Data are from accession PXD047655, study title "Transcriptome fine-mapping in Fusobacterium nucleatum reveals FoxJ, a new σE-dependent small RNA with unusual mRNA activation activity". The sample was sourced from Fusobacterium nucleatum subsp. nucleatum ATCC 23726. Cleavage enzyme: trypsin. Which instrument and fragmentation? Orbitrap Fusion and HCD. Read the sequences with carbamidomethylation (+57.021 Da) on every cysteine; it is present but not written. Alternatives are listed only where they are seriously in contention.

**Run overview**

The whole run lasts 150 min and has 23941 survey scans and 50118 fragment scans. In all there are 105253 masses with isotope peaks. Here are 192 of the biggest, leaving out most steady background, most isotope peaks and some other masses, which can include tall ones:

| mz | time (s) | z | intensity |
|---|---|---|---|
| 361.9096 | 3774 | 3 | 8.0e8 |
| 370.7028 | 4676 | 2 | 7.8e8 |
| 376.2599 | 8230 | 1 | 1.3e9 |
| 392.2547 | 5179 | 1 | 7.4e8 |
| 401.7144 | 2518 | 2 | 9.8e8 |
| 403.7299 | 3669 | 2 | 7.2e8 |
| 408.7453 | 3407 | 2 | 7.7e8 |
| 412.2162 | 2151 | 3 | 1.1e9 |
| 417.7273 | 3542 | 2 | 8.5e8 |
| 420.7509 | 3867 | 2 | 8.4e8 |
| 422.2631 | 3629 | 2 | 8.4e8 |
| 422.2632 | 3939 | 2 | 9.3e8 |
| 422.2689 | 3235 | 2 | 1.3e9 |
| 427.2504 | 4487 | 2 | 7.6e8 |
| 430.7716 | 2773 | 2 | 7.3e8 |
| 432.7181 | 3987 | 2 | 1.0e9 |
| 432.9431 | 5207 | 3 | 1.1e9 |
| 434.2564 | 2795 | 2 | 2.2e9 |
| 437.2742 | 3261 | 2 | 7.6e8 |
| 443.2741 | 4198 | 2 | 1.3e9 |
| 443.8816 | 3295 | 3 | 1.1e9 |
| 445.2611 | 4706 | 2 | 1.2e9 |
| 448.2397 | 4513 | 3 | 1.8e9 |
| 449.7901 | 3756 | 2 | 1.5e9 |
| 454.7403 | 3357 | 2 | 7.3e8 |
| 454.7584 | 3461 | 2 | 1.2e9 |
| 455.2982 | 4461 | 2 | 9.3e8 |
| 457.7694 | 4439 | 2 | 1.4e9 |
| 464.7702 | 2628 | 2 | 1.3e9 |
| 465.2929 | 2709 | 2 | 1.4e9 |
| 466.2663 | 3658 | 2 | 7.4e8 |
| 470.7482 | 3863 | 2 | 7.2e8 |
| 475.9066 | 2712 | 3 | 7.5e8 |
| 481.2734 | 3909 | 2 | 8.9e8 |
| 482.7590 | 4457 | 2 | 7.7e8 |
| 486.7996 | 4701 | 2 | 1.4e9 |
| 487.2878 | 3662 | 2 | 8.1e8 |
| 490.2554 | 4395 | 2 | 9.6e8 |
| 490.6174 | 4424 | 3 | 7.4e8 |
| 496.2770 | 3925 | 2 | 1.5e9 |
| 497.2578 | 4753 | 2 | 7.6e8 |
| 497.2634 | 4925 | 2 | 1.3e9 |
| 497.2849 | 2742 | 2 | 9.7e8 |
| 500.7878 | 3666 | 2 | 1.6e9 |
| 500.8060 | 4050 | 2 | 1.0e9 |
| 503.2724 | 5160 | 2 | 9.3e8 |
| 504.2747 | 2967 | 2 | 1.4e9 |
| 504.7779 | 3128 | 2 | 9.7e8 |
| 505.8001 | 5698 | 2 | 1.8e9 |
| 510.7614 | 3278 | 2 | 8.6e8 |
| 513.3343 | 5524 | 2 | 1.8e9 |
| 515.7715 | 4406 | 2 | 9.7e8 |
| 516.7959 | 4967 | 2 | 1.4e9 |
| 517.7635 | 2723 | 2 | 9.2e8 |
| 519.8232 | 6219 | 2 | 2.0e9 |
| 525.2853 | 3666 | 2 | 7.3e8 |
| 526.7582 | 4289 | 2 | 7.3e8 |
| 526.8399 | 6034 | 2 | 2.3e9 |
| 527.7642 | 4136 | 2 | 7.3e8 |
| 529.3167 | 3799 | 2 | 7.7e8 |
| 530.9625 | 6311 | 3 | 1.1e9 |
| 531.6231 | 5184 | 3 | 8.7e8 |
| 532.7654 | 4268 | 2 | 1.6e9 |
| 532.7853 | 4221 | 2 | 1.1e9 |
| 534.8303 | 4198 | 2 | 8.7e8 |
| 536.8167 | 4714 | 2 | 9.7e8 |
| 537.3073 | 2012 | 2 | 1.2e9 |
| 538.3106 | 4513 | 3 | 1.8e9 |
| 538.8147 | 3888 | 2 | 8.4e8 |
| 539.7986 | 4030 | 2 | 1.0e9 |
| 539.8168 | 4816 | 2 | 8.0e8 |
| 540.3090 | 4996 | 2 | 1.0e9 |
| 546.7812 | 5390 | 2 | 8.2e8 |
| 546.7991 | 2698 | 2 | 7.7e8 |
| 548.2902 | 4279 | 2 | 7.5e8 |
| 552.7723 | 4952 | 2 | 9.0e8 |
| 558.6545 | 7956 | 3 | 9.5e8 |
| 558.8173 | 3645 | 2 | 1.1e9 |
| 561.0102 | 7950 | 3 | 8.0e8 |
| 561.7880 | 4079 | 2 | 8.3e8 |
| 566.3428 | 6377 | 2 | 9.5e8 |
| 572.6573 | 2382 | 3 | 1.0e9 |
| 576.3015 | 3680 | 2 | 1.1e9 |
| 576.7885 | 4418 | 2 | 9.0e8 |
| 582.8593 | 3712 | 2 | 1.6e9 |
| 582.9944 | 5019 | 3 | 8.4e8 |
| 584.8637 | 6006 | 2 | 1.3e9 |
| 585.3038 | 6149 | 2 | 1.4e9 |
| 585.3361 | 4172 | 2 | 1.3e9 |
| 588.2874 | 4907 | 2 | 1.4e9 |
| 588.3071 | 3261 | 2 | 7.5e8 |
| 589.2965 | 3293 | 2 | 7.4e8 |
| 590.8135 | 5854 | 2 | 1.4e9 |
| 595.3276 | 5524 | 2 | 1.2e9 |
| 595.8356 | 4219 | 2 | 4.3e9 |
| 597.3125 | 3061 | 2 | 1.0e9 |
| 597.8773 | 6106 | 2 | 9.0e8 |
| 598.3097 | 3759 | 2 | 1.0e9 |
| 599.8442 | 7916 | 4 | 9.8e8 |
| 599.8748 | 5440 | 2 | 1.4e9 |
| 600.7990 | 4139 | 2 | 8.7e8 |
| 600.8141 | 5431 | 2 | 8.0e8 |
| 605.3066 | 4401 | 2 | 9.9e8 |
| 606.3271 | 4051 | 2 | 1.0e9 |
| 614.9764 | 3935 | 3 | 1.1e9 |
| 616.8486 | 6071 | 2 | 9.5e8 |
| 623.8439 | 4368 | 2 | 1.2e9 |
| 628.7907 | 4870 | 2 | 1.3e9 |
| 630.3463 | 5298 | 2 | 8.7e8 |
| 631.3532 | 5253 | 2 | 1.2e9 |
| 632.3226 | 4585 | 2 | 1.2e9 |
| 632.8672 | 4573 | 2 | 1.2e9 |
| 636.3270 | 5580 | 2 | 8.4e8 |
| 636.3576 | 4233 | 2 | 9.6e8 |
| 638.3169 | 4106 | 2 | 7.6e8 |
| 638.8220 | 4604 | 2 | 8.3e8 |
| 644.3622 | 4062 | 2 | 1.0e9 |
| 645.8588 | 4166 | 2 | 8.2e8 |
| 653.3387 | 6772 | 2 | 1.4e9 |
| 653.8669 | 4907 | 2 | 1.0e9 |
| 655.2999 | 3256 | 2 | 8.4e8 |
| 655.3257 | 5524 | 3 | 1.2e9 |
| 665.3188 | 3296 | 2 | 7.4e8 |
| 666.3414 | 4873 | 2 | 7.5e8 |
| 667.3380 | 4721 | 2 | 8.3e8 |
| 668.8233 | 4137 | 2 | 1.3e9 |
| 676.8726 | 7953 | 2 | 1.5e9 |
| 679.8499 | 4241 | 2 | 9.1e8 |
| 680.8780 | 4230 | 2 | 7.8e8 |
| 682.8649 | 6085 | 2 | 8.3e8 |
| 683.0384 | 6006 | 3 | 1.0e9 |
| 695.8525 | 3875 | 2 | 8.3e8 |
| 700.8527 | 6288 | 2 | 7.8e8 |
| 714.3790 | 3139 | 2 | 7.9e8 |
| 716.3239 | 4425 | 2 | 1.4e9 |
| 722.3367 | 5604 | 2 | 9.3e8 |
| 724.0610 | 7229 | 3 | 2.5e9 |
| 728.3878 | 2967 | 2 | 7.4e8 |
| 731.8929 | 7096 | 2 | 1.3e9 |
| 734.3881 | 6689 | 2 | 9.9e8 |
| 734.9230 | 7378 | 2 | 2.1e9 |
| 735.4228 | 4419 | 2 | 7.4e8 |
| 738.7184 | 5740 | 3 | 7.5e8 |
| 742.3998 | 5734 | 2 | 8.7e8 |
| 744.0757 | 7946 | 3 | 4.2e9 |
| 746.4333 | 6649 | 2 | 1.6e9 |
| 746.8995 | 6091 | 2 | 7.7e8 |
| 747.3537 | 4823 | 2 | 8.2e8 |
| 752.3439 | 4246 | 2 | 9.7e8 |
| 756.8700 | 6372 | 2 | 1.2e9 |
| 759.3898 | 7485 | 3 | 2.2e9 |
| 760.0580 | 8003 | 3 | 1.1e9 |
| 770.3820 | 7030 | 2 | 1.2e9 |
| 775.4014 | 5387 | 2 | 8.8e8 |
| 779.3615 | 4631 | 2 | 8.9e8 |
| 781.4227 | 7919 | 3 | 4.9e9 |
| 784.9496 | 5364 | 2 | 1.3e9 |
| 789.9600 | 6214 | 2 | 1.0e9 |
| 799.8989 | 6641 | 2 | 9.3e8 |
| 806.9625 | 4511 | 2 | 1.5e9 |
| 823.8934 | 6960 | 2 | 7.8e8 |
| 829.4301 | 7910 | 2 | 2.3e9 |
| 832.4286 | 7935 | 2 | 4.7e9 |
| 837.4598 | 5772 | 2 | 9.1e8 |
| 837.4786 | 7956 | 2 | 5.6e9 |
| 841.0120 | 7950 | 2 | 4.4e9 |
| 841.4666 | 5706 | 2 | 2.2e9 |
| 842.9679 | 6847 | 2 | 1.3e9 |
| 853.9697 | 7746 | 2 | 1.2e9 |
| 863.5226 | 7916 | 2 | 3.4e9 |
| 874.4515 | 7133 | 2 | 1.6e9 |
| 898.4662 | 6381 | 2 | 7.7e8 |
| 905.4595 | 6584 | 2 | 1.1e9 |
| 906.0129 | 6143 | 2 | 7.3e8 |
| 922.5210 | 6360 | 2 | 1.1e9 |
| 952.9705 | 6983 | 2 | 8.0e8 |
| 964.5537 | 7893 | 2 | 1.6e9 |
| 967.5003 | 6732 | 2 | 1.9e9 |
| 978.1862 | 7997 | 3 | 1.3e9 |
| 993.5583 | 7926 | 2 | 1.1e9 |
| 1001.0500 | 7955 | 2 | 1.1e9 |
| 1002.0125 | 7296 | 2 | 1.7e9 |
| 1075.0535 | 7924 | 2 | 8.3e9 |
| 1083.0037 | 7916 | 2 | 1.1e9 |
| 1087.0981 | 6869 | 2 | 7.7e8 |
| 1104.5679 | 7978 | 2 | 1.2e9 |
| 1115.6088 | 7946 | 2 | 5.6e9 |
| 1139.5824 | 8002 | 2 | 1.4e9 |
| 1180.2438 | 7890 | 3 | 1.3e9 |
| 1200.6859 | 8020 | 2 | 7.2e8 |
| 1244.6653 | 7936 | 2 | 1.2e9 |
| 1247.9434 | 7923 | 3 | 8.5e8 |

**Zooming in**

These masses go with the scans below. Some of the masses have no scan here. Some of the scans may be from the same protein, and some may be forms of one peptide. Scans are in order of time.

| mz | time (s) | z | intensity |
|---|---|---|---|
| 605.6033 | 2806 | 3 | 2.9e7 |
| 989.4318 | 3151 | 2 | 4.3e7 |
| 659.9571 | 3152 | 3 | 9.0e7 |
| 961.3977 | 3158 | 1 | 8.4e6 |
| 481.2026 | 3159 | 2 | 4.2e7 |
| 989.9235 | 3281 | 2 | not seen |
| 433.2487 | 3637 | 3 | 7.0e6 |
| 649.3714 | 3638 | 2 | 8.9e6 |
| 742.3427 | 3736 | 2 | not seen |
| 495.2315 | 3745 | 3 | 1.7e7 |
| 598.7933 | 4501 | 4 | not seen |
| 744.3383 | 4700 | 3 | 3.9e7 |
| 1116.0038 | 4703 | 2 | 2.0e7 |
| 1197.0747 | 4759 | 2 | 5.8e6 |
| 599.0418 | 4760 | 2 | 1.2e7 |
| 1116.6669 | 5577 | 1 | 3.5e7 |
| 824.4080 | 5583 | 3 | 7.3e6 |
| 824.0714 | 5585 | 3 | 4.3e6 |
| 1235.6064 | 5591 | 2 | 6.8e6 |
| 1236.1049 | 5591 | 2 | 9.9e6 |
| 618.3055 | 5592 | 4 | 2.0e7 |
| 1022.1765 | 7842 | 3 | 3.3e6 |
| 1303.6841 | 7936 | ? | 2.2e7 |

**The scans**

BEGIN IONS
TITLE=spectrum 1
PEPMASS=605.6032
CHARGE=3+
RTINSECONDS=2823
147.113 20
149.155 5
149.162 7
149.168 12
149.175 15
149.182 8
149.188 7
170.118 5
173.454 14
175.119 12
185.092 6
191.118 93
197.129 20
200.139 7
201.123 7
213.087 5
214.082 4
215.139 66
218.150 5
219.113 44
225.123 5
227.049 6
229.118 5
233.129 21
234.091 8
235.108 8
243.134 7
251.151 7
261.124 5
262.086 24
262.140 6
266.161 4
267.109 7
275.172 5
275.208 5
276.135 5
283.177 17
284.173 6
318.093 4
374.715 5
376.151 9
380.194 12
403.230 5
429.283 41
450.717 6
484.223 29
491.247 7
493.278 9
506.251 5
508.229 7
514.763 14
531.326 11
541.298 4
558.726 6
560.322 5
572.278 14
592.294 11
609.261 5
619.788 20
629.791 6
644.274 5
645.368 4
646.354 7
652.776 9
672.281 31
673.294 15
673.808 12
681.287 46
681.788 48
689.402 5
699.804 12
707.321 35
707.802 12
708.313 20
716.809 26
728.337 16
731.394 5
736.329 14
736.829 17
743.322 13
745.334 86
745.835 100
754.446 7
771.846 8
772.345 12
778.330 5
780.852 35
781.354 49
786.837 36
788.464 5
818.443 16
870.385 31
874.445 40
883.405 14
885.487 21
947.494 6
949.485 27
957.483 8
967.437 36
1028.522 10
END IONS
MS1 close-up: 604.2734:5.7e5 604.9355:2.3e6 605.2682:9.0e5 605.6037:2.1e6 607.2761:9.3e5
Call: EISSCSNCEAFQARR, probability 0.90
Peak identities: [(175.119, "y1+"), (215.139, "a2+"), (225.123, "b2-H2O+"), (243.134, "b2+"), (374.715, "y6++"), (619.788, "y10++"), (699.804, "y11++"), (731.394, "y6-NH3+"), (743.322, "y12++"), (778.330, "y13-NH3++"), (786.837, "y13++")]

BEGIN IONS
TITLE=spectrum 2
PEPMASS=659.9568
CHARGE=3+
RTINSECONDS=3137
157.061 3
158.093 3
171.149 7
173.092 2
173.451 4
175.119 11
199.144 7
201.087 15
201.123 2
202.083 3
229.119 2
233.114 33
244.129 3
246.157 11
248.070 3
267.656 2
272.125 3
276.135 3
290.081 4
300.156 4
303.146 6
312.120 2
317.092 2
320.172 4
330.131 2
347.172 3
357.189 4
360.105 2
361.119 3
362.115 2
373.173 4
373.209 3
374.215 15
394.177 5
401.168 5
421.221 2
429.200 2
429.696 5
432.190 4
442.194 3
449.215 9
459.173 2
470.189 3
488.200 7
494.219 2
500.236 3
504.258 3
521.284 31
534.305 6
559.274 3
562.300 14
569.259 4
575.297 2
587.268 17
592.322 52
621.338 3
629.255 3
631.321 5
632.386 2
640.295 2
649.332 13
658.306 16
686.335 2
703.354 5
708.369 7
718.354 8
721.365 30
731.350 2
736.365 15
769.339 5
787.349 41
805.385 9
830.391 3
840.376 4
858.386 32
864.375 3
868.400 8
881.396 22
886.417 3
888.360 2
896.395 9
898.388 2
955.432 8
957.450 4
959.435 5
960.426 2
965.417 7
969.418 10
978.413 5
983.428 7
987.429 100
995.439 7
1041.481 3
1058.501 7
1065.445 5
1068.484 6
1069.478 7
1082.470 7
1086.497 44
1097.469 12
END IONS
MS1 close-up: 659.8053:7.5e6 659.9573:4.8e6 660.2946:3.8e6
Call: YREISSCSNCEAFQAR, probability 0.99
Peak identities: [(158.093, "y1-NH3+"), (175.119, "y1+"), (246.157, "y2+"), (303.146, "b2-NH3+"), (320.172, "b2+"), (347.172, "internal AFQ"), (357.189, "y3-NH3+"), (361.119, "internal CEA"), (362.115, "internal CSN"), (374.215, "y3+"), (421.221, "a3+"), (432.190, "b3-NH3+"), (449.215, "b3+"), (504.258, "y4-NH3+"), (521.284, "y4+"), (534.305, "a4+"), (562.300, "b4+"), (575.297, "y5-NH3+"), (592.322, "y5+"), (621.338, "a5+"), (629.255, "b10++"), (631.321, "b5-H2O+"), (649.332, "b5+"), (703.354, "y6-H2O+"), (708.369, "a6+"), (718.354, "b6-H2O+"), (721.365, "y6+"), (736.365, "b6+"), (864.375, "y7-NH3+"), (868.400, "a7+"), (881.396, "y7+"), (896.395, "b7+"), (955.432, "a8+"), (965.417, "b8-H2O+"), (978.413, "y8-NH3+"), (983.428, "b8+"), (995.439, "y8+"), (1065.445, "y9-NH3+"), (1069.478, "a9+"), (1082.470, "y9+"), (1097.469, "b9+")]
Apparently also in the isolation window: KDEDVAEAEVVD/2 at m/z 659.80, with y2+ 233.114, b2+ 244.129, b3+ 373.173, b4+ 488.200, b5+ 587.268, b6+ 658.306, b7+ 787.349, b8+ 858.386, b9+ 987.429, b10+ 1086.497

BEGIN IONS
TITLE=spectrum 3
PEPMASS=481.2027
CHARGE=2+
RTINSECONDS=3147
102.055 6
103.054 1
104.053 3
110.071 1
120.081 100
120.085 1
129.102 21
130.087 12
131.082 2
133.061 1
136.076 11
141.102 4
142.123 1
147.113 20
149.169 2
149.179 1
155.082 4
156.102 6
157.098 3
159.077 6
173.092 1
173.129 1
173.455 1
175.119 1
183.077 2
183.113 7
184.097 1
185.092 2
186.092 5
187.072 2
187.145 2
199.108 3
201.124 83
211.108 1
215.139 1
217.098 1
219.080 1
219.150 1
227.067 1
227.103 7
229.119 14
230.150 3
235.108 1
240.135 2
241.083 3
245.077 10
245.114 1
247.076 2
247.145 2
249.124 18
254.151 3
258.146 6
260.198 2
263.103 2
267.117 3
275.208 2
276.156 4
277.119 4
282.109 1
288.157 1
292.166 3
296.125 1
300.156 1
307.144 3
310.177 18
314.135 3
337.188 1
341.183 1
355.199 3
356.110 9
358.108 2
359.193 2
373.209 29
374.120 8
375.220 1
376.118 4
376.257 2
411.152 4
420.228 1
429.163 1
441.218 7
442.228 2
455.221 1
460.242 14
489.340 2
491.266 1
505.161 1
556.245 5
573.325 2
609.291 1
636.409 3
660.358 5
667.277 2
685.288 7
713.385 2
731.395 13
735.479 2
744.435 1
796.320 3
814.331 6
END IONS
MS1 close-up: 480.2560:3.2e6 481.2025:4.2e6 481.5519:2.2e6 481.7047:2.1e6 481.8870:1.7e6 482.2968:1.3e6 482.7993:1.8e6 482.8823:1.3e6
Call: FEEDMYK, probability 0.99
Peak identities: [(102.055, "Imm-E"), (104.053, "Imm-M"), (120.081, "Imm-F"), (129.102, "y1-H2O+"), (130.087, "y1-NH3+"), (136.076, "Imm-Y"), (147.113, "y1+"), (249.124, "a2+"), (277.119, "b2+"), (292.166, "y2-H2O+"), (310.177, "y2+"), (356.110, "internal EED-H2O"), (358.108, "internal EDM-H2O"), (374.120, "internal EED"), (376.118, "internal EDM"), (441.218, "y3+"), (505.161, "internal EEDM"), (556.245, "y4+"), (667.277, "y5-H2O+"), (685.288, "y5+"), (796.320, "y6-H2O+"), (814.331, "y6+")]

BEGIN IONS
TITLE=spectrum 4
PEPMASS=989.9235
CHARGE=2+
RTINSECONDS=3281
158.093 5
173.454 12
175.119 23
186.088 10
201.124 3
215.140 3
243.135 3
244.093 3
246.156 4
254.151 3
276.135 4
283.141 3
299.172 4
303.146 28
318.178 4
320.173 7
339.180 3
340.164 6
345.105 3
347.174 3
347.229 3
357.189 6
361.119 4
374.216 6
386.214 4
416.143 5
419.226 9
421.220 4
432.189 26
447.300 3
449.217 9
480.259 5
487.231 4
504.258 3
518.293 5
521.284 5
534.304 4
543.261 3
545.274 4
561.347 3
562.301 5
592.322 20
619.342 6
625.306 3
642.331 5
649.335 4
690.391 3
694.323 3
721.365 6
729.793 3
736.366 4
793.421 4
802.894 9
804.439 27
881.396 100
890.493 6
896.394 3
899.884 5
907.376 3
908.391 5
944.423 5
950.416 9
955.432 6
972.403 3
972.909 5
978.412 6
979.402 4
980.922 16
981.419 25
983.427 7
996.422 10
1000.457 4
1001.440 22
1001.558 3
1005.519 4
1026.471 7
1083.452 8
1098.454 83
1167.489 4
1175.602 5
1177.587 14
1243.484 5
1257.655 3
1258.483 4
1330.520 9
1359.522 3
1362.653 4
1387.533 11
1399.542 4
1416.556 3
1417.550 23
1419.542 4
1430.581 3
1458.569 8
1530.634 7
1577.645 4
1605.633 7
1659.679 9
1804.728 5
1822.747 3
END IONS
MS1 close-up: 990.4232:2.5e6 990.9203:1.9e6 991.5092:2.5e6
Relative to scan 2, this peptide measures about 0.98 Da heavier. Recurring here: that scan's b8+, y1+, y2+, y3+, y4+, y5+, y6+ and y7+. Shifted by that mass: that scan's b9+ to 1098.454, y8+ to 996.422, y9+ to 1083.452.
Call: YREISSCSN(deam)CEAFQAR, probability 0.99
Peak identities: [(158.093, "y1-NH3+"), (175.119, "y1+"), (201.124, "internal IS"), (215.140, "internal EI-CO"), (243.135, "internal EI"), (246.156, "y2+"), (276.135, "internal FQ"), (303.146, "b2-NH3+"), (320.173, "b2+"), (347.174, "internal AFQ"), (357.189, "y3-NH3+"), (361.119, "internal CEA"), (374.216, "y3+"), (421.220, "a3+"), (432.189, "b3-NH3+"), (449.217, "b3+"), (504.258, "y4-NH3+"), (521.284, "y4+"), (534.304, "a4+"), (545.274, "b4-NH3+"), (562.301, "b4+"), (592.322, "y5+"), (649.335, "b5+"), (721.365, "y6+"), (729.793, "b12++"), (736.366, "b6+"), (881.396, "y7+"), (896.394, "b7+"), (899.884, "y15-NH3++"), (908.391, "y15++"), (955.432, "a8+"), (978.412, "y8-H2O+"), (979.402, "y8-NH3+"), (980.922, "precursor-H2O++"), (981.419, "precursor-NH3++"), (983.427, "b8+"), (996.422, "y8+"), (1083.452, "y9+"), (1098.454, "b9+"), (1243.484, "y10+"), (1258.483, "b10+"), (1330.520, "y11+"), (1387.533, "b11+"), (1399.542, "y12-H2O+"), (1417.550, "y12+"), (1430.581, "a12+"), (1458.569, "b12+"), (1530.634, "y13+"), (1577.645, "a13+"), (1605.633, "b13+"), (1659.679, "y14+"), (1804.728, "b15+")]

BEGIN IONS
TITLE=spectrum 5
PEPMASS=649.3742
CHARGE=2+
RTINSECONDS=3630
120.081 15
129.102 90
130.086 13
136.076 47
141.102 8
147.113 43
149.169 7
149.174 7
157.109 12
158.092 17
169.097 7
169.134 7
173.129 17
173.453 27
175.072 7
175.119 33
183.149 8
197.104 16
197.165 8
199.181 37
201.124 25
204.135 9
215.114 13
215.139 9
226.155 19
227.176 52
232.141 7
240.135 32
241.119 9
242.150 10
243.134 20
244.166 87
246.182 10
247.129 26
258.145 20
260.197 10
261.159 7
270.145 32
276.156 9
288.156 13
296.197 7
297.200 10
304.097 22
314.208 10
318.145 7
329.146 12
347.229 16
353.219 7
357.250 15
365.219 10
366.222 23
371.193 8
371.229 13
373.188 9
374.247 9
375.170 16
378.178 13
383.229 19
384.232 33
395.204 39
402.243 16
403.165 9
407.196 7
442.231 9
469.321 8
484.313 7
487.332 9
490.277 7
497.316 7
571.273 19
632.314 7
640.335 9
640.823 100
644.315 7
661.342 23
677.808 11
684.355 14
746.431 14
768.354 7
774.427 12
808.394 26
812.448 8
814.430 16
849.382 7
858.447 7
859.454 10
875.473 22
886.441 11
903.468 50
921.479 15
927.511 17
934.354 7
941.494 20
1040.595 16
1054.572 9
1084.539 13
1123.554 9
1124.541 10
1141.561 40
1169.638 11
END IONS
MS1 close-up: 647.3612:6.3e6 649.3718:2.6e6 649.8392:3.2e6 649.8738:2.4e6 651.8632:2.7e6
Call: KEILEQAELPK, probability 0.99
Peak identities: [(129.102, "y1-H2O+"), (130.086, "y1-NH3+"), (147.113, "y1+"), (226.155, "y2-H2O+"), (240.135, "b2-H2O+"), (241.119, "b2-NH3+"), (244.166, "y2+"), (258.145, "b2+"), (353.219, "b3-H2O+"), (357.250, "y3+"), (371.229, "b3+"), (484.313, "b4+"), (812.448, "b7+"), (814.430, "y7+"), (927.511, "y8+"), (941.494, "b8+"), (1040.595, "y9+"), (1054.572, "b9+"), (1169.638, "y10+")]
Apparently also in the isolation window: RGYIGNLEYGR/2 at m/z 649.34, with y1+ 175.119, y2+ 232.141, y3+ 395.204, b4+ 490.277, b6+ 661.342, b7+ 774.427, y7+ 808.394, b8+ 903.468, y8+ 921.479, y9+ 1084.539, b10+ 1123.554, y10+ 1141.561

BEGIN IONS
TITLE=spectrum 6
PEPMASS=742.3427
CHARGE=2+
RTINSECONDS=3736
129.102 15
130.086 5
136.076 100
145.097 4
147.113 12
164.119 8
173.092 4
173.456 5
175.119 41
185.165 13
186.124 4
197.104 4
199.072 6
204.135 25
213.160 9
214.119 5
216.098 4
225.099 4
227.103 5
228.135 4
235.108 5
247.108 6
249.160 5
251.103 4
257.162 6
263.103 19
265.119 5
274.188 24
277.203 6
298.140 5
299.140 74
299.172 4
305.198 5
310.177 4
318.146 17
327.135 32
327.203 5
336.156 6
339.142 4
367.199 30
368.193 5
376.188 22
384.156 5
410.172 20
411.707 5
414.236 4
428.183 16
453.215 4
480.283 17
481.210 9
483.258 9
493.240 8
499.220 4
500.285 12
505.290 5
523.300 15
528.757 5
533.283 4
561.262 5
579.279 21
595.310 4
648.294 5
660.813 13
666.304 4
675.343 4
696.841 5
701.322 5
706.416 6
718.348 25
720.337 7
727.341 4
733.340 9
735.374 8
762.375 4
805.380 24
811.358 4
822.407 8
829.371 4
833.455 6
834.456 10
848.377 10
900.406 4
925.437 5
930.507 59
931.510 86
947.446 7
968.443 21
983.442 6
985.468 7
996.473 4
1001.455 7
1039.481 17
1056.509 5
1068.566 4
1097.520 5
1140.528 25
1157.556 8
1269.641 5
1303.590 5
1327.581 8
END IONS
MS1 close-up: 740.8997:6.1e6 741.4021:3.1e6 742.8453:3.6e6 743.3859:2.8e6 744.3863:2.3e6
Call: YYTAYSPCFRR, probability 0.99
Peak identities: [(136.076, "Imm-Y"), (145.097, "internal TA-CO"), (173.092, "internal TA"), (175.119, "y1+"), (235.108, "internal AY"), (247.108, "internal YT-H2O"), (251.103, "internal YS"), (265.119, "internal YT"), (299.140, "a2+"), (318.146, "internal YTA-H2O"), (327.135, "b2+"), (336.156, "internal YTA"), (368.193, "y5++"), (410.172, "b3-H2O+"), (411.707, "y6++"), (428.183, "b3+"), (481.210, "b4-H2O+"), (493.240, "y7++"), (499.220, "b4+"), (528.757, "y8++"), (561.262, "internal PCFR"), (579.279, "y9++"), (660.813, "y10++"), (718.348, "y5-NH3+"), (733.340, "precursor-H2O++"), (735.374, "y5+"), (805.380, "y6-NH3+"), (822.407, "y6+"), (968.443, "y7-NH3+"), (985.468, "y7+"), (1039.481, "y8-NH3+"), (1056.509, "y8+"), (1140.528, "y9-NH3+"), (1157.556, "y9+"), (1303.590, "y10-NH3+")]
Apparently also in the isolation window: VINSHPGYIPEVR/2 at m/z 740.90, with b2+ 213.160, y2+ 274.188, b3+ 327.203, b4+ 414.236, y4+ 500.285, y7+ 833.455, y8+ 930.507

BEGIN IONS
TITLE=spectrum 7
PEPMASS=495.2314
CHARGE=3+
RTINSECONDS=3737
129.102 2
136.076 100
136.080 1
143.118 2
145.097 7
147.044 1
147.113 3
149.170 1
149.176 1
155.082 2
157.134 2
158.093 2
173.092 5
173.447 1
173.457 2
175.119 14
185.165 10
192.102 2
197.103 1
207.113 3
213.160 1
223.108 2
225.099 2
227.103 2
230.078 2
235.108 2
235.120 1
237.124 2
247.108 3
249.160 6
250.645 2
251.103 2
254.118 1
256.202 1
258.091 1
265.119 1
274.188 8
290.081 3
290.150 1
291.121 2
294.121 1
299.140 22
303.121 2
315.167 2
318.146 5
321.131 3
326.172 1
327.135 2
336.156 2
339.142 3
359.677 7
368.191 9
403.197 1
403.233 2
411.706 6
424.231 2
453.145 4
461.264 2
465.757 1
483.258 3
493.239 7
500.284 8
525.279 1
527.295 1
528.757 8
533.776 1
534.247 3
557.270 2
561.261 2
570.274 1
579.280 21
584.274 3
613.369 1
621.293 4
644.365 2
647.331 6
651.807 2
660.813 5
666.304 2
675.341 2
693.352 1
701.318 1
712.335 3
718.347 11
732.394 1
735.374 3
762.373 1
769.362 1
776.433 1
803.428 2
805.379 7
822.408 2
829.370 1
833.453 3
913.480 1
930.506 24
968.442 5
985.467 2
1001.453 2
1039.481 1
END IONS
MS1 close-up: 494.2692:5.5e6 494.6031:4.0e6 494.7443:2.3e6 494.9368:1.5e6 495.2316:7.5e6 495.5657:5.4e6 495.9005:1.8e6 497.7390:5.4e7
The same neutral mass as scan 6, at another charge and at about the same time. Shared peaks include that scan's y5++, y6+, y6++, y7+, y7++, y8++, y9++ and y10++.
Call: YYTAYSPCFRR, probability 0.99
Peak identities: [(136.076, "Imm-Y"), (145.097, "internal TA-CO"), (155.082, "internal TA-H2O"), (158.093, "y1-NH3+"), (173.092, "internal TA"), (175.119, "y1+"), (207.113, "internal AY-CO"), (223.108, "internal YS-CO"), (235.108, "internal AY"), (237.124, "internal YT-CO"), (247.108, "internal YT-H2O"), (251.103, "internal YS"), (258.091, "internal PC"), (265.119, "internal YT"), (299.140, "a2+"), (318.146, "internal YTA-H2O"), (327.135, "b2+"), (336.156, "internal YTA"), (359.677, "y5-NH3++"), (368.191, "y5++"), (403.197, "y6-NH3++"), (411.706, "y6++"), (461.264, "y3-NH3+"), (493.239, "y7++"), (528.757, "y8++"), (561.261, "internal PCFR"), (570.274, "y9-H2O++"), (579.280, "y9++"), (621.293, "y4-NH3+"), (651.807, "y10-H2O++"), (660.813, "y10++"), (718.347, "y5-NH3+"), (735.374, "y5+"), (805.379, "y6-NH3+"), (822.408, "y6+"), (968.442, "y7-NH3+"), (985.467, "y7+"), (1039.481, "y8-NH3+")]
Apparently also in the isolation window: VINSHPGYIPEVR/3 at m/z 494.27, with b2+ 213.160, y2+ 274.188, y3+ 403.233, y4+ 500.284, y5+ 613.369, y6+ 776.433, y7+ 833.453, y8+ 930.506

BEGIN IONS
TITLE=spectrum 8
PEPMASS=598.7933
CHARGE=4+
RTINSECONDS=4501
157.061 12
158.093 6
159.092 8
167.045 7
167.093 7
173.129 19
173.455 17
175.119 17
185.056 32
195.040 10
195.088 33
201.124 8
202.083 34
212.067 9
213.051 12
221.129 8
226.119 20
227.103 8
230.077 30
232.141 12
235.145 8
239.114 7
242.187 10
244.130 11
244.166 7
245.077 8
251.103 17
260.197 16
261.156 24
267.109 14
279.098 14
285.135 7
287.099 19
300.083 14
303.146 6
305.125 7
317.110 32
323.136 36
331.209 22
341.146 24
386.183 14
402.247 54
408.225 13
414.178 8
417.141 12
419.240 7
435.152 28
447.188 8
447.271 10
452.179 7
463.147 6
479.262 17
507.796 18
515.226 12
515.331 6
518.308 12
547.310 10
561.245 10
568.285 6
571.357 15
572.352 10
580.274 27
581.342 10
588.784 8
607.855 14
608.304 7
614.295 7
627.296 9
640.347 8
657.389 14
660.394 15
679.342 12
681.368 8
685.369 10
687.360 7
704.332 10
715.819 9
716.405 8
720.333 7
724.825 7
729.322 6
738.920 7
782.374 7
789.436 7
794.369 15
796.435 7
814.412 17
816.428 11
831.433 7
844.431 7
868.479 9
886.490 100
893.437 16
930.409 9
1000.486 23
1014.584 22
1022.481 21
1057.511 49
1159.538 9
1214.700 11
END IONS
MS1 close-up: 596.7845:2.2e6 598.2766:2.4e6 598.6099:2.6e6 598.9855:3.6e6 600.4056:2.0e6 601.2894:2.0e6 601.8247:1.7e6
Call: YRVPNGSEFCHTLN(deam)GSGLAVGR, probability 0.98
Peak identities: [(158.093, "y1-NH3+"), (175.119, "y1+"), (232.141, "y2+"), (303.146, "b2-NH3+"), (331.209, "y3+"), (402.247, "y4+"), (419.240, "b3+"), (515.331, "y5+"), (572.352, "y6+"), (687.360, "b6+"), (715.819, "b12-H2O++"), (716.405, "y8+"), (724.825, "b12++"), (814.412, "y9-NH3+"), (831.433, "y9+"), (930.409, "b17-H2O++"), (1022.481, "b19-H2O++")]

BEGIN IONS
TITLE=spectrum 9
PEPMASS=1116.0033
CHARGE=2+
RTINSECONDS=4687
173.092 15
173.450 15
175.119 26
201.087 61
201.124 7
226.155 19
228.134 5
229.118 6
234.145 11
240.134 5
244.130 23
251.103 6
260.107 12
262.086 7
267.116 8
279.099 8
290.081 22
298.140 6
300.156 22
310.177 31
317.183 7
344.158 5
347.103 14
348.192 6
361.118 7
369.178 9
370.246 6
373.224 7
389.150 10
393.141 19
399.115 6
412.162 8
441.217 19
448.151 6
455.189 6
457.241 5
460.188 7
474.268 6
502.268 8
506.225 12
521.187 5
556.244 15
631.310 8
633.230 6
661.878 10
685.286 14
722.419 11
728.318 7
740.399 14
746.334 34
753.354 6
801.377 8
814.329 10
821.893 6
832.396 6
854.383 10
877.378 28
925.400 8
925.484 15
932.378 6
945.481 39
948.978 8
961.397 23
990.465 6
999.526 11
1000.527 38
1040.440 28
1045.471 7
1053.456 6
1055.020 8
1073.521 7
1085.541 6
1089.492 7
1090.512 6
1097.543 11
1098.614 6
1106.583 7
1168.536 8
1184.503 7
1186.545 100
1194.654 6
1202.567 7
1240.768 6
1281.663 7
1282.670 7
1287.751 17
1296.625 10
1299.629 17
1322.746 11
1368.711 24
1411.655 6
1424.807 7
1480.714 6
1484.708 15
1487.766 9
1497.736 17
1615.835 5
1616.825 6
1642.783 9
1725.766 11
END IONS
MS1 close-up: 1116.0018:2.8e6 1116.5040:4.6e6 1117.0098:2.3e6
Against scan 3, this peptide measures about 1269.60 Da heavier. The peaks in common include that scan's y2+, y3+, y4+, y5+ and y6+.
Call: AEVCEGTGQLPKFEEDMYK, probability 0.99
Peak identities: [(173.092, "a2+"), (201.087, "b2+"), (300.156, "b3+"), (310.177, "y2+"), (344.158, "internal GTGQ"), (347.103, "internal CEG"), (373.224, "internal PKF"), (389.150, "internal EVC"), (441.217, "y3+"), (448.151, "internal CEGT"), (460.188, "b4+"), (502.268, "internal PKFE"), (521.187, "internal FEED"), (556.244, "y4+"), (631.310, "internal PKFEE"), (685.286, "y5+"), (746.334, "internal PKFEED"), (814.329, "y6+"), (821.893, "y14++"), (932.378, "b9+"), (961.397, "y7+"), (1045.471, "b10+"), (1089.492, "y8+"), (1168.536, "y9-H2O+"), (1186.545, "y9+"), (1299.629, "y10+"), (1484.708, "y12+"), (1642.783, "y14+")]

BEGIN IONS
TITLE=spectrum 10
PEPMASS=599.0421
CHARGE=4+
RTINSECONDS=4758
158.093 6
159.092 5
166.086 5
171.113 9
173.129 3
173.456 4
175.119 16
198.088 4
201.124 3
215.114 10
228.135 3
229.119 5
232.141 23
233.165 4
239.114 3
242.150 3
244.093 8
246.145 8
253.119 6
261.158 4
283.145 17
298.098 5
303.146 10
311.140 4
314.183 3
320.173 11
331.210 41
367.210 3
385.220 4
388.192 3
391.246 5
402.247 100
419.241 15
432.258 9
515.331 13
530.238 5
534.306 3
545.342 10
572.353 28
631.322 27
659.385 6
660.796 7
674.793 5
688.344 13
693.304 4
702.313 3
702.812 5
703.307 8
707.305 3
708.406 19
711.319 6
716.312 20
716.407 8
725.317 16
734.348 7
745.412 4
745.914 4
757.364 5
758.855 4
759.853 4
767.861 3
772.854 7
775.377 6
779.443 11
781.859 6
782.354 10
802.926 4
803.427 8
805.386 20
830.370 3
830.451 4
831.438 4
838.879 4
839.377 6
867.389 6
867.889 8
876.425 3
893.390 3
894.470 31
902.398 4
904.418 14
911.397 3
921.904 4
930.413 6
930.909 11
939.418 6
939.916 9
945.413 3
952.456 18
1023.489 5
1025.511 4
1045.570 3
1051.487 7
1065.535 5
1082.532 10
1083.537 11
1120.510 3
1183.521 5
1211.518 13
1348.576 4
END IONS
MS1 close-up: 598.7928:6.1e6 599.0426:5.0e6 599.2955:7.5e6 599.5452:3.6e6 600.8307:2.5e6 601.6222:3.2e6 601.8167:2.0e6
Call: YRVPN(deam)GSEFCHTLNGSGLAVGR with an M+1 precursor, probability 0.90
Peak identities: [(158.093, "y1-NH3+"), (171.113, "internal GL"), (175.119, "y1+"), (215.114, "y2-NH3+"), (228.135, "internal LN"), (232.141, "y2+"), (239.114, "internal HT"), (242.150, "internal GLA"), (298.098, "internal CH"), (303.146, "b2-NH3+"), (314.183, "y3-NH3+"), (320.173, "b2+"), (331.210, "y3+"), (385.220, "y4-NH3+"), (388.192, "b7++"), (391.246, "a3+"), (402.247, "y4+"), (419.241, "b3+"), (515.331, "y5+"), (572.353, "y6+"), (631.322, "b5+"), (659.385, "y7+"), (674.793, "b11++"), (688.344, "b6+"), (716.312, "b12-H2O++"), (716.407, "y8+"), (725.317, "b12++"), (757.364, "b7-H2O+"), (772.854, "b13-H2O++"), (775.377, "b7+"), (781.859, "b13++"), (782.354, "b13++ M+1"), (830.370, "b14-NH3++"), (830.451, "y9+"), (838.879, "b14++"), (839.377, "b14++ M+1"), (867.389, "b15++"), (867.889, "b15++ M+1"), (876.425, "a8+"), (902.398, "b16-NH3++"), (904.418, "b8+"), (930.413, "b17-H2O++"), (930.909, "b17-NH3++"), (939.418, "b17++"), (939.916, "b17++ M+1"), (1023.489, "a9+"), (1051.487, "b9+"), (1183.521, "a10+"), (1211.518, "b10+"), (1348.576, "b11+")]

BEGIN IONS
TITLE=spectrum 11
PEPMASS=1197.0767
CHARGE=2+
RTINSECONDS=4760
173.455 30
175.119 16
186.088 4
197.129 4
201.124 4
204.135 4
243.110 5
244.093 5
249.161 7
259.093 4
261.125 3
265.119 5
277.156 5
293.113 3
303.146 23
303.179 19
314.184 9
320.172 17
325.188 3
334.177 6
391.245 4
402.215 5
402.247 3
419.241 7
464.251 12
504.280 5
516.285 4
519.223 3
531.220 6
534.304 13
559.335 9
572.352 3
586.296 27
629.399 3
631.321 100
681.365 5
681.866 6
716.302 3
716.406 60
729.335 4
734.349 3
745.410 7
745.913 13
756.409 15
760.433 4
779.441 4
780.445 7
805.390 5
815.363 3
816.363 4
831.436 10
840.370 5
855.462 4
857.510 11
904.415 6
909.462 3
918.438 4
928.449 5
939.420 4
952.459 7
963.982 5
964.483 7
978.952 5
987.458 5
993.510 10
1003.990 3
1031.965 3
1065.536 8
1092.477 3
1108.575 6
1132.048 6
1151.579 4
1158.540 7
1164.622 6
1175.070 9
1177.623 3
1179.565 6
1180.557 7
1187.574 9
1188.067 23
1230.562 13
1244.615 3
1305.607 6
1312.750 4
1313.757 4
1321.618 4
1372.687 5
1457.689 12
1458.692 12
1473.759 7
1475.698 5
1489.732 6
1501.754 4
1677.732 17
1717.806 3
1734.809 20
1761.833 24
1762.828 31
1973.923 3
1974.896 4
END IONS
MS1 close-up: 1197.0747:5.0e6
Call: YRVPNGSEFCHTLN(deam)GSGLAVGR with an M+1 precursor, probability 0.40; or YRVPN(deam)GSEFCHTLNGSGLAVGR with an M+1 precursor, probability 0.30
Peak identities for the first candidate: [(175.119, "y1+"), (303.146, "b2-NH3+"), (314.184, "y3-NH3+"), (320.172, "b2+"), (391.245, "a3+"), (402.215, "b3-NH3+"), (402.247, "y4+"), (419.241, "b3+"), (572.352, "y6+"), (716.302, "b12-NH3++"), (716.406, "y8+"), (831.436, "y9+"), (939.420, "b17++"), (978.952, "y19-NH3++"), (987.458, "y19++"), (1164.622, "y12-H2O+"), (1187.574, "precursor-H2O++"), (1188.067, "precursor-NH3++"), (1489.732, "y14+"), (1762.828, "y17+"), (1973.923, "y19+")]

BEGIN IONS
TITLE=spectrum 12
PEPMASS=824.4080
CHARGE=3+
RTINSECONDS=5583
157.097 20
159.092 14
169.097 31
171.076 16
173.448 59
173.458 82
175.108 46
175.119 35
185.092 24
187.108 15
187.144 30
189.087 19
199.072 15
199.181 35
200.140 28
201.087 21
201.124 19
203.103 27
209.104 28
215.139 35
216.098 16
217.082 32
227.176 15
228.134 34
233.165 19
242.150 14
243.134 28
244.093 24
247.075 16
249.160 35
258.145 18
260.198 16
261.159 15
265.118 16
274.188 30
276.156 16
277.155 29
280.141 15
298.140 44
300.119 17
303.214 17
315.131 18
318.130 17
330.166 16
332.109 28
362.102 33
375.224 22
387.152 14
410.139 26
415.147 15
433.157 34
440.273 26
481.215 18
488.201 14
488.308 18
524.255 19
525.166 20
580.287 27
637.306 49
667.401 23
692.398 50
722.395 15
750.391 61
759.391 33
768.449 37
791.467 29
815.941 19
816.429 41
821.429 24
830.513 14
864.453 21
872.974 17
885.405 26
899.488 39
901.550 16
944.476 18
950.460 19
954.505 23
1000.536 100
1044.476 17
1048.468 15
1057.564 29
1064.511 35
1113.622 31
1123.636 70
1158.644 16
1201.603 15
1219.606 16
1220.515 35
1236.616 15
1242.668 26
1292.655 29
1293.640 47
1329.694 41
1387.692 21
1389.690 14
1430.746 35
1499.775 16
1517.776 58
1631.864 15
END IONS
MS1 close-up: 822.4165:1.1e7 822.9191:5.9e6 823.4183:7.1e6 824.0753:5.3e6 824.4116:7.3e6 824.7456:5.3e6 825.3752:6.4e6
Call: TTDDMYLISTSEITMTNIHRK with an M+1 precursor, probability 0.99
Peak identities: [(175.108, "a2+"), (185.092, "b2-H2O+"), (203.103, "b2+"), (300.119, "b3-H2O+"), (303.214, "y2+"), (318.130, "b3+"), (330.166, "internal SEI"), (332.109, "internal TDD"), (362.102, "internal DDM"), (410.139, "internal DMY"), (415.147, "b4-H2O+"), (433.157, "b4+"), (440.273, "y3+"), (525.166, "internal DDMY"), (667.401, "y5+"), (750.391, "y13-H2O++"), (759.391, "y13++"), (768.449, "y6+"), (815.941, "y14++"), (899.488, "y7+"), (1000.536, "y8+"), (1113.622, "y9+"), (1242.668, "y10+"), (1329.694, "y11+"), (1430.746, "y12+"), (1499.775, "y13-H2O+"), (1517.776, "y13+")]

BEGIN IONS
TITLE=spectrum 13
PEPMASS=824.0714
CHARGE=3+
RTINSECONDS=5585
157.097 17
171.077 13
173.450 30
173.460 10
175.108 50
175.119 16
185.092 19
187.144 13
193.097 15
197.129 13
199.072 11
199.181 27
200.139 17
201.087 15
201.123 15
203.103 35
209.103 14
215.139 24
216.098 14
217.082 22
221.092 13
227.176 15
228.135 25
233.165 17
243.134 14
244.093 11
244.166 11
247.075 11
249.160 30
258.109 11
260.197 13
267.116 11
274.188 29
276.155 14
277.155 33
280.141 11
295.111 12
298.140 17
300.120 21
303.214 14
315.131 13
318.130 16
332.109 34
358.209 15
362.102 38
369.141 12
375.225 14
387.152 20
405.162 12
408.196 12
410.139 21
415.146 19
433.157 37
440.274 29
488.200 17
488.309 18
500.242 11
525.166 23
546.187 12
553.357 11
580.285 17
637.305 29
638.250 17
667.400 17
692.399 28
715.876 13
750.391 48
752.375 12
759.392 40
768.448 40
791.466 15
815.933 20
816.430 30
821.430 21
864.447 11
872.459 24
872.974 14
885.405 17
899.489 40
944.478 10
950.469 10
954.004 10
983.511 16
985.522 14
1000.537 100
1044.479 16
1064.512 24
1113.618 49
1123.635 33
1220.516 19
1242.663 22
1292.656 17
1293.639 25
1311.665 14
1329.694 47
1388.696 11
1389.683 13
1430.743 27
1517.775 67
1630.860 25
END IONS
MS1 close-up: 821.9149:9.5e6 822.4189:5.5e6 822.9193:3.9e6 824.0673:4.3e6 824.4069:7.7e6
Call: TTDDMYLISTSEITMTNIHRK, probability 0.99
Peak identities: [(175.108, "a2+"), (185.092, "b2-H2O+"), (187.144, "internal IT-CO"), (197.129, "internal IT-H2O"), (199.072, "internal TD-H2O"), (199.181, "internal LI-CO"), (200.139, "internal NI-CO"), (201.123, "internal IS"), (203.103, "b2+"), (215.139, "internal IT"), (216.098, "internal TN"), (217.082, "internal TD"), (227.176, "internal LI"), (228.135, "internal NI"), (243.134, "internal EI"), (247.075, "internal DM"), (249.160, "internal YL-CO"), (267.116, "internal MY-CO"), (277.155, "internal YL"), (295.111, "internal MY"), (300.120, "b3-H2O+"), (303.214, "y2+"), (318.130, "b3+"), (332.109, "internal TDD"), (362.102, "internal DDM"), (405.162, "a4+"), (408.196, "internal MYL"), (410.139, "internal DMY"), (415.146, "b4-H2O+"), (433.157, "b4+"), (440.274, "y3+"), (525.166, "internal DDMY"), (546.187, "b5-H2O+"), (553.357, "y4+"), (667.400, "y5+"), (715.876, "y12++"), (750.391, "y13-H2O++"), (759.392, "y13++"), (768.448, "y6+"), (815.933, "y14++"), (816.430, "y14++ M+1"), (899.489, "y7+"), (954.004, "y16++"), (983.511, "y8-NH3+"), (1000.537, "y8+"), (1113.618, "y9+"), (1242.663, "y10+"), (1329.694, "y11+"), (1430.743, "y12+"), (1517.775, "y13+"), (1630.860, "y14+")]

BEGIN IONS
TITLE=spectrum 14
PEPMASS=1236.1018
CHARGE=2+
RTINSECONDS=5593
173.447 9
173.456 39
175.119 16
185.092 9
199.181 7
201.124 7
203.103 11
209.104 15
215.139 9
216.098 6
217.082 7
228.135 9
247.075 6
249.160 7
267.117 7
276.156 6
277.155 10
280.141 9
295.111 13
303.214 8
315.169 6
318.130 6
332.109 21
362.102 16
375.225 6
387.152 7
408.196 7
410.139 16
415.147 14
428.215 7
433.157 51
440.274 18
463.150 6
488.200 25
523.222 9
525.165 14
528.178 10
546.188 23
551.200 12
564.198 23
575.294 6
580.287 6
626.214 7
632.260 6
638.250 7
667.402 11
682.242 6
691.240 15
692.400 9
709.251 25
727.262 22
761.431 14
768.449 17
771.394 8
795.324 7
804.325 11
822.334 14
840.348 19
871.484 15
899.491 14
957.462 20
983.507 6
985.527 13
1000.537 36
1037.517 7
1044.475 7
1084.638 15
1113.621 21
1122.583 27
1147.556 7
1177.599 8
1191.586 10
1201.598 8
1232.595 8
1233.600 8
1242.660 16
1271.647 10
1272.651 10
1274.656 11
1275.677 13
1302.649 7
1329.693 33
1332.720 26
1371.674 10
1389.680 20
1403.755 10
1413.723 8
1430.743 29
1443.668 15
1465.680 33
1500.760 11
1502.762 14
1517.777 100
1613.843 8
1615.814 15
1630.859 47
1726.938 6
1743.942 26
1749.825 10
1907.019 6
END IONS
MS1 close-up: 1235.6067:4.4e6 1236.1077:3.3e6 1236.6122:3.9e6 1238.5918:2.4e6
Call: TTDDMYLISTSEITMTNIHRK with an M+1 precursor, probability 0.99
Peak identities: [(185.092, "b2-H2O+"), (201.124, "internal IS"), (203.103, "b2+"), (215.139, "internal IT"), (216.098, "internal TN"), (217.082, "internal TD"), (228.135, "internal NI"), (247.075, "internal DM"), (249.160, "internal YL-CO"), (267.117, "internal MY-CO"), (277.155, "internal YL"), (295.111, "internal MY"), (303.214, "y2+"), (318.130, "b3+"), (332.109, "internal TDD"), (362.102, "internal DDM"), (408.196, "internal MYL"), (410.139, "internal DMY"), (415.147, "b4-H2O+"), (433.157, "b4+"), (440.274, "y3+"), (463.150, "internal TDDM"), (523.222, "internal DMYL"), (525.165, "internal DDMY"), (546.188, "b5-H2O+"), (564.198, "b5+"), (667.402, "y5+"), (709.251, "b6-H2O+"), (727.262, "b6+"), (768.449, "y6+"), (822.334, "b7-H2O+"), (840.348, "b7+"), (899.491, "y7+"), (983.507, "y8-NH3+"), (1000.537, "y8+"), (1113.621, "y9+"), (1242.660, "y10+"), (1329.693, "y11+"), (1413.723, "y12-NH3+"), (1430.743, "y12+"), (1500.760, "y13-NH3+"), (1517.777, "y13+"), (1613.843, "y14-NH3+"), (1630.859, "y14+"), (1743.942, "y15+"), (1907.019, "y16+")]

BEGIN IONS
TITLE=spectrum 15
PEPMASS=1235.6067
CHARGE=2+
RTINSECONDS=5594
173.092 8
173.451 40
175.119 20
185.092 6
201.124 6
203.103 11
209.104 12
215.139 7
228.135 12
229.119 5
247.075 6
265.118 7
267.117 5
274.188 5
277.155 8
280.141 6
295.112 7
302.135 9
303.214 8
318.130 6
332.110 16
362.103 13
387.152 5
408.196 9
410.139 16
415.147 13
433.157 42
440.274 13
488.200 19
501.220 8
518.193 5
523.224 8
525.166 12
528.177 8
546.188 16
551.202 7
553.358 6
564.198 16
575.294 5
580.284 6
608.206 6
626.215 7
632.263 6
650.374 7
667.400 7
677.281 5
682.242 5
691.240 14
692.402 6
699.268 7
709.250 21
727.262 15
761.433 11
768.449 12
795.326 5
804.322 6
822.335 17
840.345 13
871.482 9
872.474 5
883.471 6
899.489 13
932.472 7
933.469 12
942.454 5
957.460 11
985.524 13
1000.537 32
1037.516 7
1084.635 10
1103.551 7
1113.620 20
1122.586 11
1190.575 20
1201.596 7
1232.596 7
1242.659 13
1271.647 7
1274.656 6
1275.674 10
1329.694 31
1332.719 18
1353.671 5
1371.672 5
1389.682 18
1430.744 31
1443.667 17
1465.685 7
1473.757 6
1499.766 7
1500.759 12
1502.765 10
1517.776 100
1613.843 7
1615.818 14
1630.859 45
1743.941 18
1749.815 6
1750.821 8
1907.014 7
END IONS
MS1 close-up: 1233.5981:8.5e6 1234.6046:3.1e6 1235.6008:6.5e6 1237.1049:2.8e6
The same neutral mass as scan 13, at another charge and at about the same time. Recurring here: scan 13's y7+, y8+, y9+, y10+, y11+, y12+, y13+ and y14+.
Call: TTDDMYLISTSEITMTNIHRK, probability 0.99
Peak identities: [(185.092, "b2-H2O+"), (201.124, "internal IS"), (203.103, "b2+"), (215.139, "internal IT"), (228.135, "internal NI"), (247.075, "internal DM"), (267.117, "internal MY-CO"), (277.155, "internal YL"), (295.112, "internal MY"), (303.214, "y2+"), (318.130, "b3+"), (332.110, "internal TDD"), (362.103, "internal DDM"), (408.196, "internal MYL"), (410.139, "internal DMY"), (415.147, "b4-H2O+"), (433.157, "b4+"), (440.274, "y3+"), (523.224, "internal DMYL"), (525.166, "internal DDMY"), (546.188, "b5-H2O+"), (553.358, "y4+"), (564.198, "b5+"), (650.374, "y5-NH3+"), (667.400, "y5+"), (699.268, "a6+"), (709.250, "b6-H2O+"), (727.262, "b6+"), (768.449, "y6+"), (822.335, "b7-H2O+"), (840.345, "b7+"), (872.474, "y15++"), (899.489, "y7+"), (1000.537, "y8+"), (1113.620, "y9+"), (1242.659, "y10+"), (1329.694, "y11+"), (1430.744, "y12+"), (1499.766, "y13-H2O+"), (1500.759, "y13-NH3+"), (1517.776, "y13+"), (1613.843, "y14-NH3+"), (1630.859, "y14+"), (1743.941, "y15+"), (1907.014, "y16+")]

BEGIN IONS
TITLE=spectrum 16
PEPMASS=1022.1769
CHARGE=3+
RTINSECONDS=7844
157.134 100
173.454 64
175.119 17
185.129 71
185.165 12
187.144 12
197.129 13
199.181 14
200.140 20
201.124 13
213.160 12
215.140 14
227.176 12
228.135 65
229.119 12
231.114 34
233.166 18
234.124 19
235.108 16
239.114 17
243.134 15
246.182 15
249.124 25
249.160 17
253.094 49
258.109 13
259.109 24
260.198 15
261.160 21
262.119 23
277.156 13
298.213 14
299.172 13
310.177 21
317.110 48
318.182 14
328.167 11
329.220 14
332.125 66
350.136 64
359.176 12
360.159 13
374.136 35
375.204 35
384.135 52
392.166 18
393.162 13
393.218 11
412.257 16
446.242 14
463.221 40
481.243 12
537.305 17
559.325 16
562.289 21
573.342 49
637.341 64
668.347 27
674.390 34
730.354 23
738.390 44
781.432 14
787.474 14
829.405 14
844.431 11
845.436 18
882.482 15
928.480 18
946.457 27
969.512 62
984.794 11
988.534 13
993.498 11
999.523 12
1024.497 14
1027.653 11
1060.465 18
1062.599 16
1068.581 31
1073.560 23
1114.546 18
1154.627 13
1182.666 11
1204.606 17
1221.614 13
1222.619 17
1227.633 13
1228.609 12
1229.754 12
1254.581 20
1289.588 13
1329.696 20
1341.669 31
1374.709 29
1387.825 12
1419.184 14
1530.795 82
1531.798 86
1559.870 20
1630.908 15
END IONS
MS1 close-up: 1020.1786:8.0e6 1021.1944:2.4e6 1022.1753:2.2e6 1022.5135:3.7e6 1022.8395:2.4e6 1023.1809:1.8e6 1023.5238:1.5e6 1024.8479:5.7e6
Call: AIINFMLDVHTLEEGYTEHITPFM(ox)VK, probability 0.45; or ALINFMLDVHTLEEGYTEHITPFM(ox)VK, probability 0.45
The I/L forms fit the peaks equally well.
Peak identities for the first candidate: [(157.134, "a2+"), (185.129, "b2+"), (246.182, "y2+"), (298.213, "b3+"), (329.220, "y3-CH4SO+"), (393.218, "y3+"), (412.257, "b4+"), (559.325, "b5+"), (573.342, "y5-CH4SO+"), (637.341, "y5+"), (674.390, "y6-CH4SO+"), (738.390, "y6+"), (787.474, "y7-CH4SO+"), (988.534, "y8+"), (1024.497, "y17++"), (1154.627, "y10-CH4SO+"), (1374.709, "y12-CH4SO+")]

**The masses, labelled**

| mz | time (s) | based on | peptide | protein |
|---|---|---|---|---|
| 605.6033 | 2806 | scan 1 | EISSCSNCEAFQARR | serS |
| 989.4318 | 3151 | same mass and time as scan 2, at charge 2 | YREISSCSNCEAFQAR | serS |
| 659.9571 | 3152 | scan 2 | YREISSCSNCEAFQAR | serS |
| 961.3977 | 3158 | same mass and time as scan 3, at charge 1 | FEEDMYK | serS |
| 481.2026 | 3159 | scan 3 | FEEDMYK | serS |
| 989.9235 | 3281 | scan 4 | YREISSCSN(deam)CEAFQAR | serS |
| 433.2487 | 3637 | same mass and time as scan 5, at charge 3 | KEILEQAELPK | serS |
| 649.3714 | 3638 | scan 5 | KEILEQAELPK | serS |
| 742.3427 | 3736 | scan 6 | YYTAYSPCFRR | serS |
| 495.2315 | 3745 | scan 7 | YYTAYSPCFRR | serS |
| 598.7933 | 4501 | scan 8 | YRVPNGSEFCHTLN(deam)GSGLAVGR | serS |
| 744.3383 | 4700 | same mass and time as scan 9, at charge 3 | AEVCEGTGQLPKFEEDMYK | serS |
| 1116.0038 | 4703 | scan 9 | AEVCEGTGQLPKFEEDMYK | serS |
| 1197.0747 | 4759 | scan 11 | YRVPNGSEFCHTLN(deam)GSGLAVGR with an M+1 precursor (only a guess) | serS, if the peptide is right |
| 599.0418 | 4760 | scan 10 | YRVPN(deam)GSEFCHTLNGSGLAVGR with an M+1 precursor | serS |
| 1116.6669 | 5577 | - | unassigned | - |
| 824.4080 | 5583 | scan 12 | TTDDMYLISTSEITMTNIHRK with an M+1 precursor | serS |
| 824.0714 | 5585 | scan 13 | TTDDMYLISTSEITMTNIHRK | serS |
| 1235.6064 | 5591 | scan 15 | TTDDMYLISTSEITMTNIHRK | serS |
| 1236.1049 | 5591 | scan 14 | TTDDMYLISTSEITMTNIHRK with an M+1 precursor | serS |
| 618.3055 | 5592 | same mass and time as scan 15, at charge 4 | TTDDMYLISTSEITMTNIHRK | serS |
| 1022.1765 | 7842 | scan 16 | AIINFMLDVHTLEEGYTEHITPFM(ox)VK (I or L uncertain) | serS |
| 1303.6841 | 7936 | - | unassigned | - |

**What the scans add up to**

- Scans 1, 2, 3, 4, 5, 6, 7, 8, 9, 10, 12, 13, 14, 15 and 16: 9 peptides of Serine--tRNA ligase (serS, Q8RH11). These scans cover residues 175-261, 345-361 and 366-387 of its 421 residues. Scan 11 may belong here too.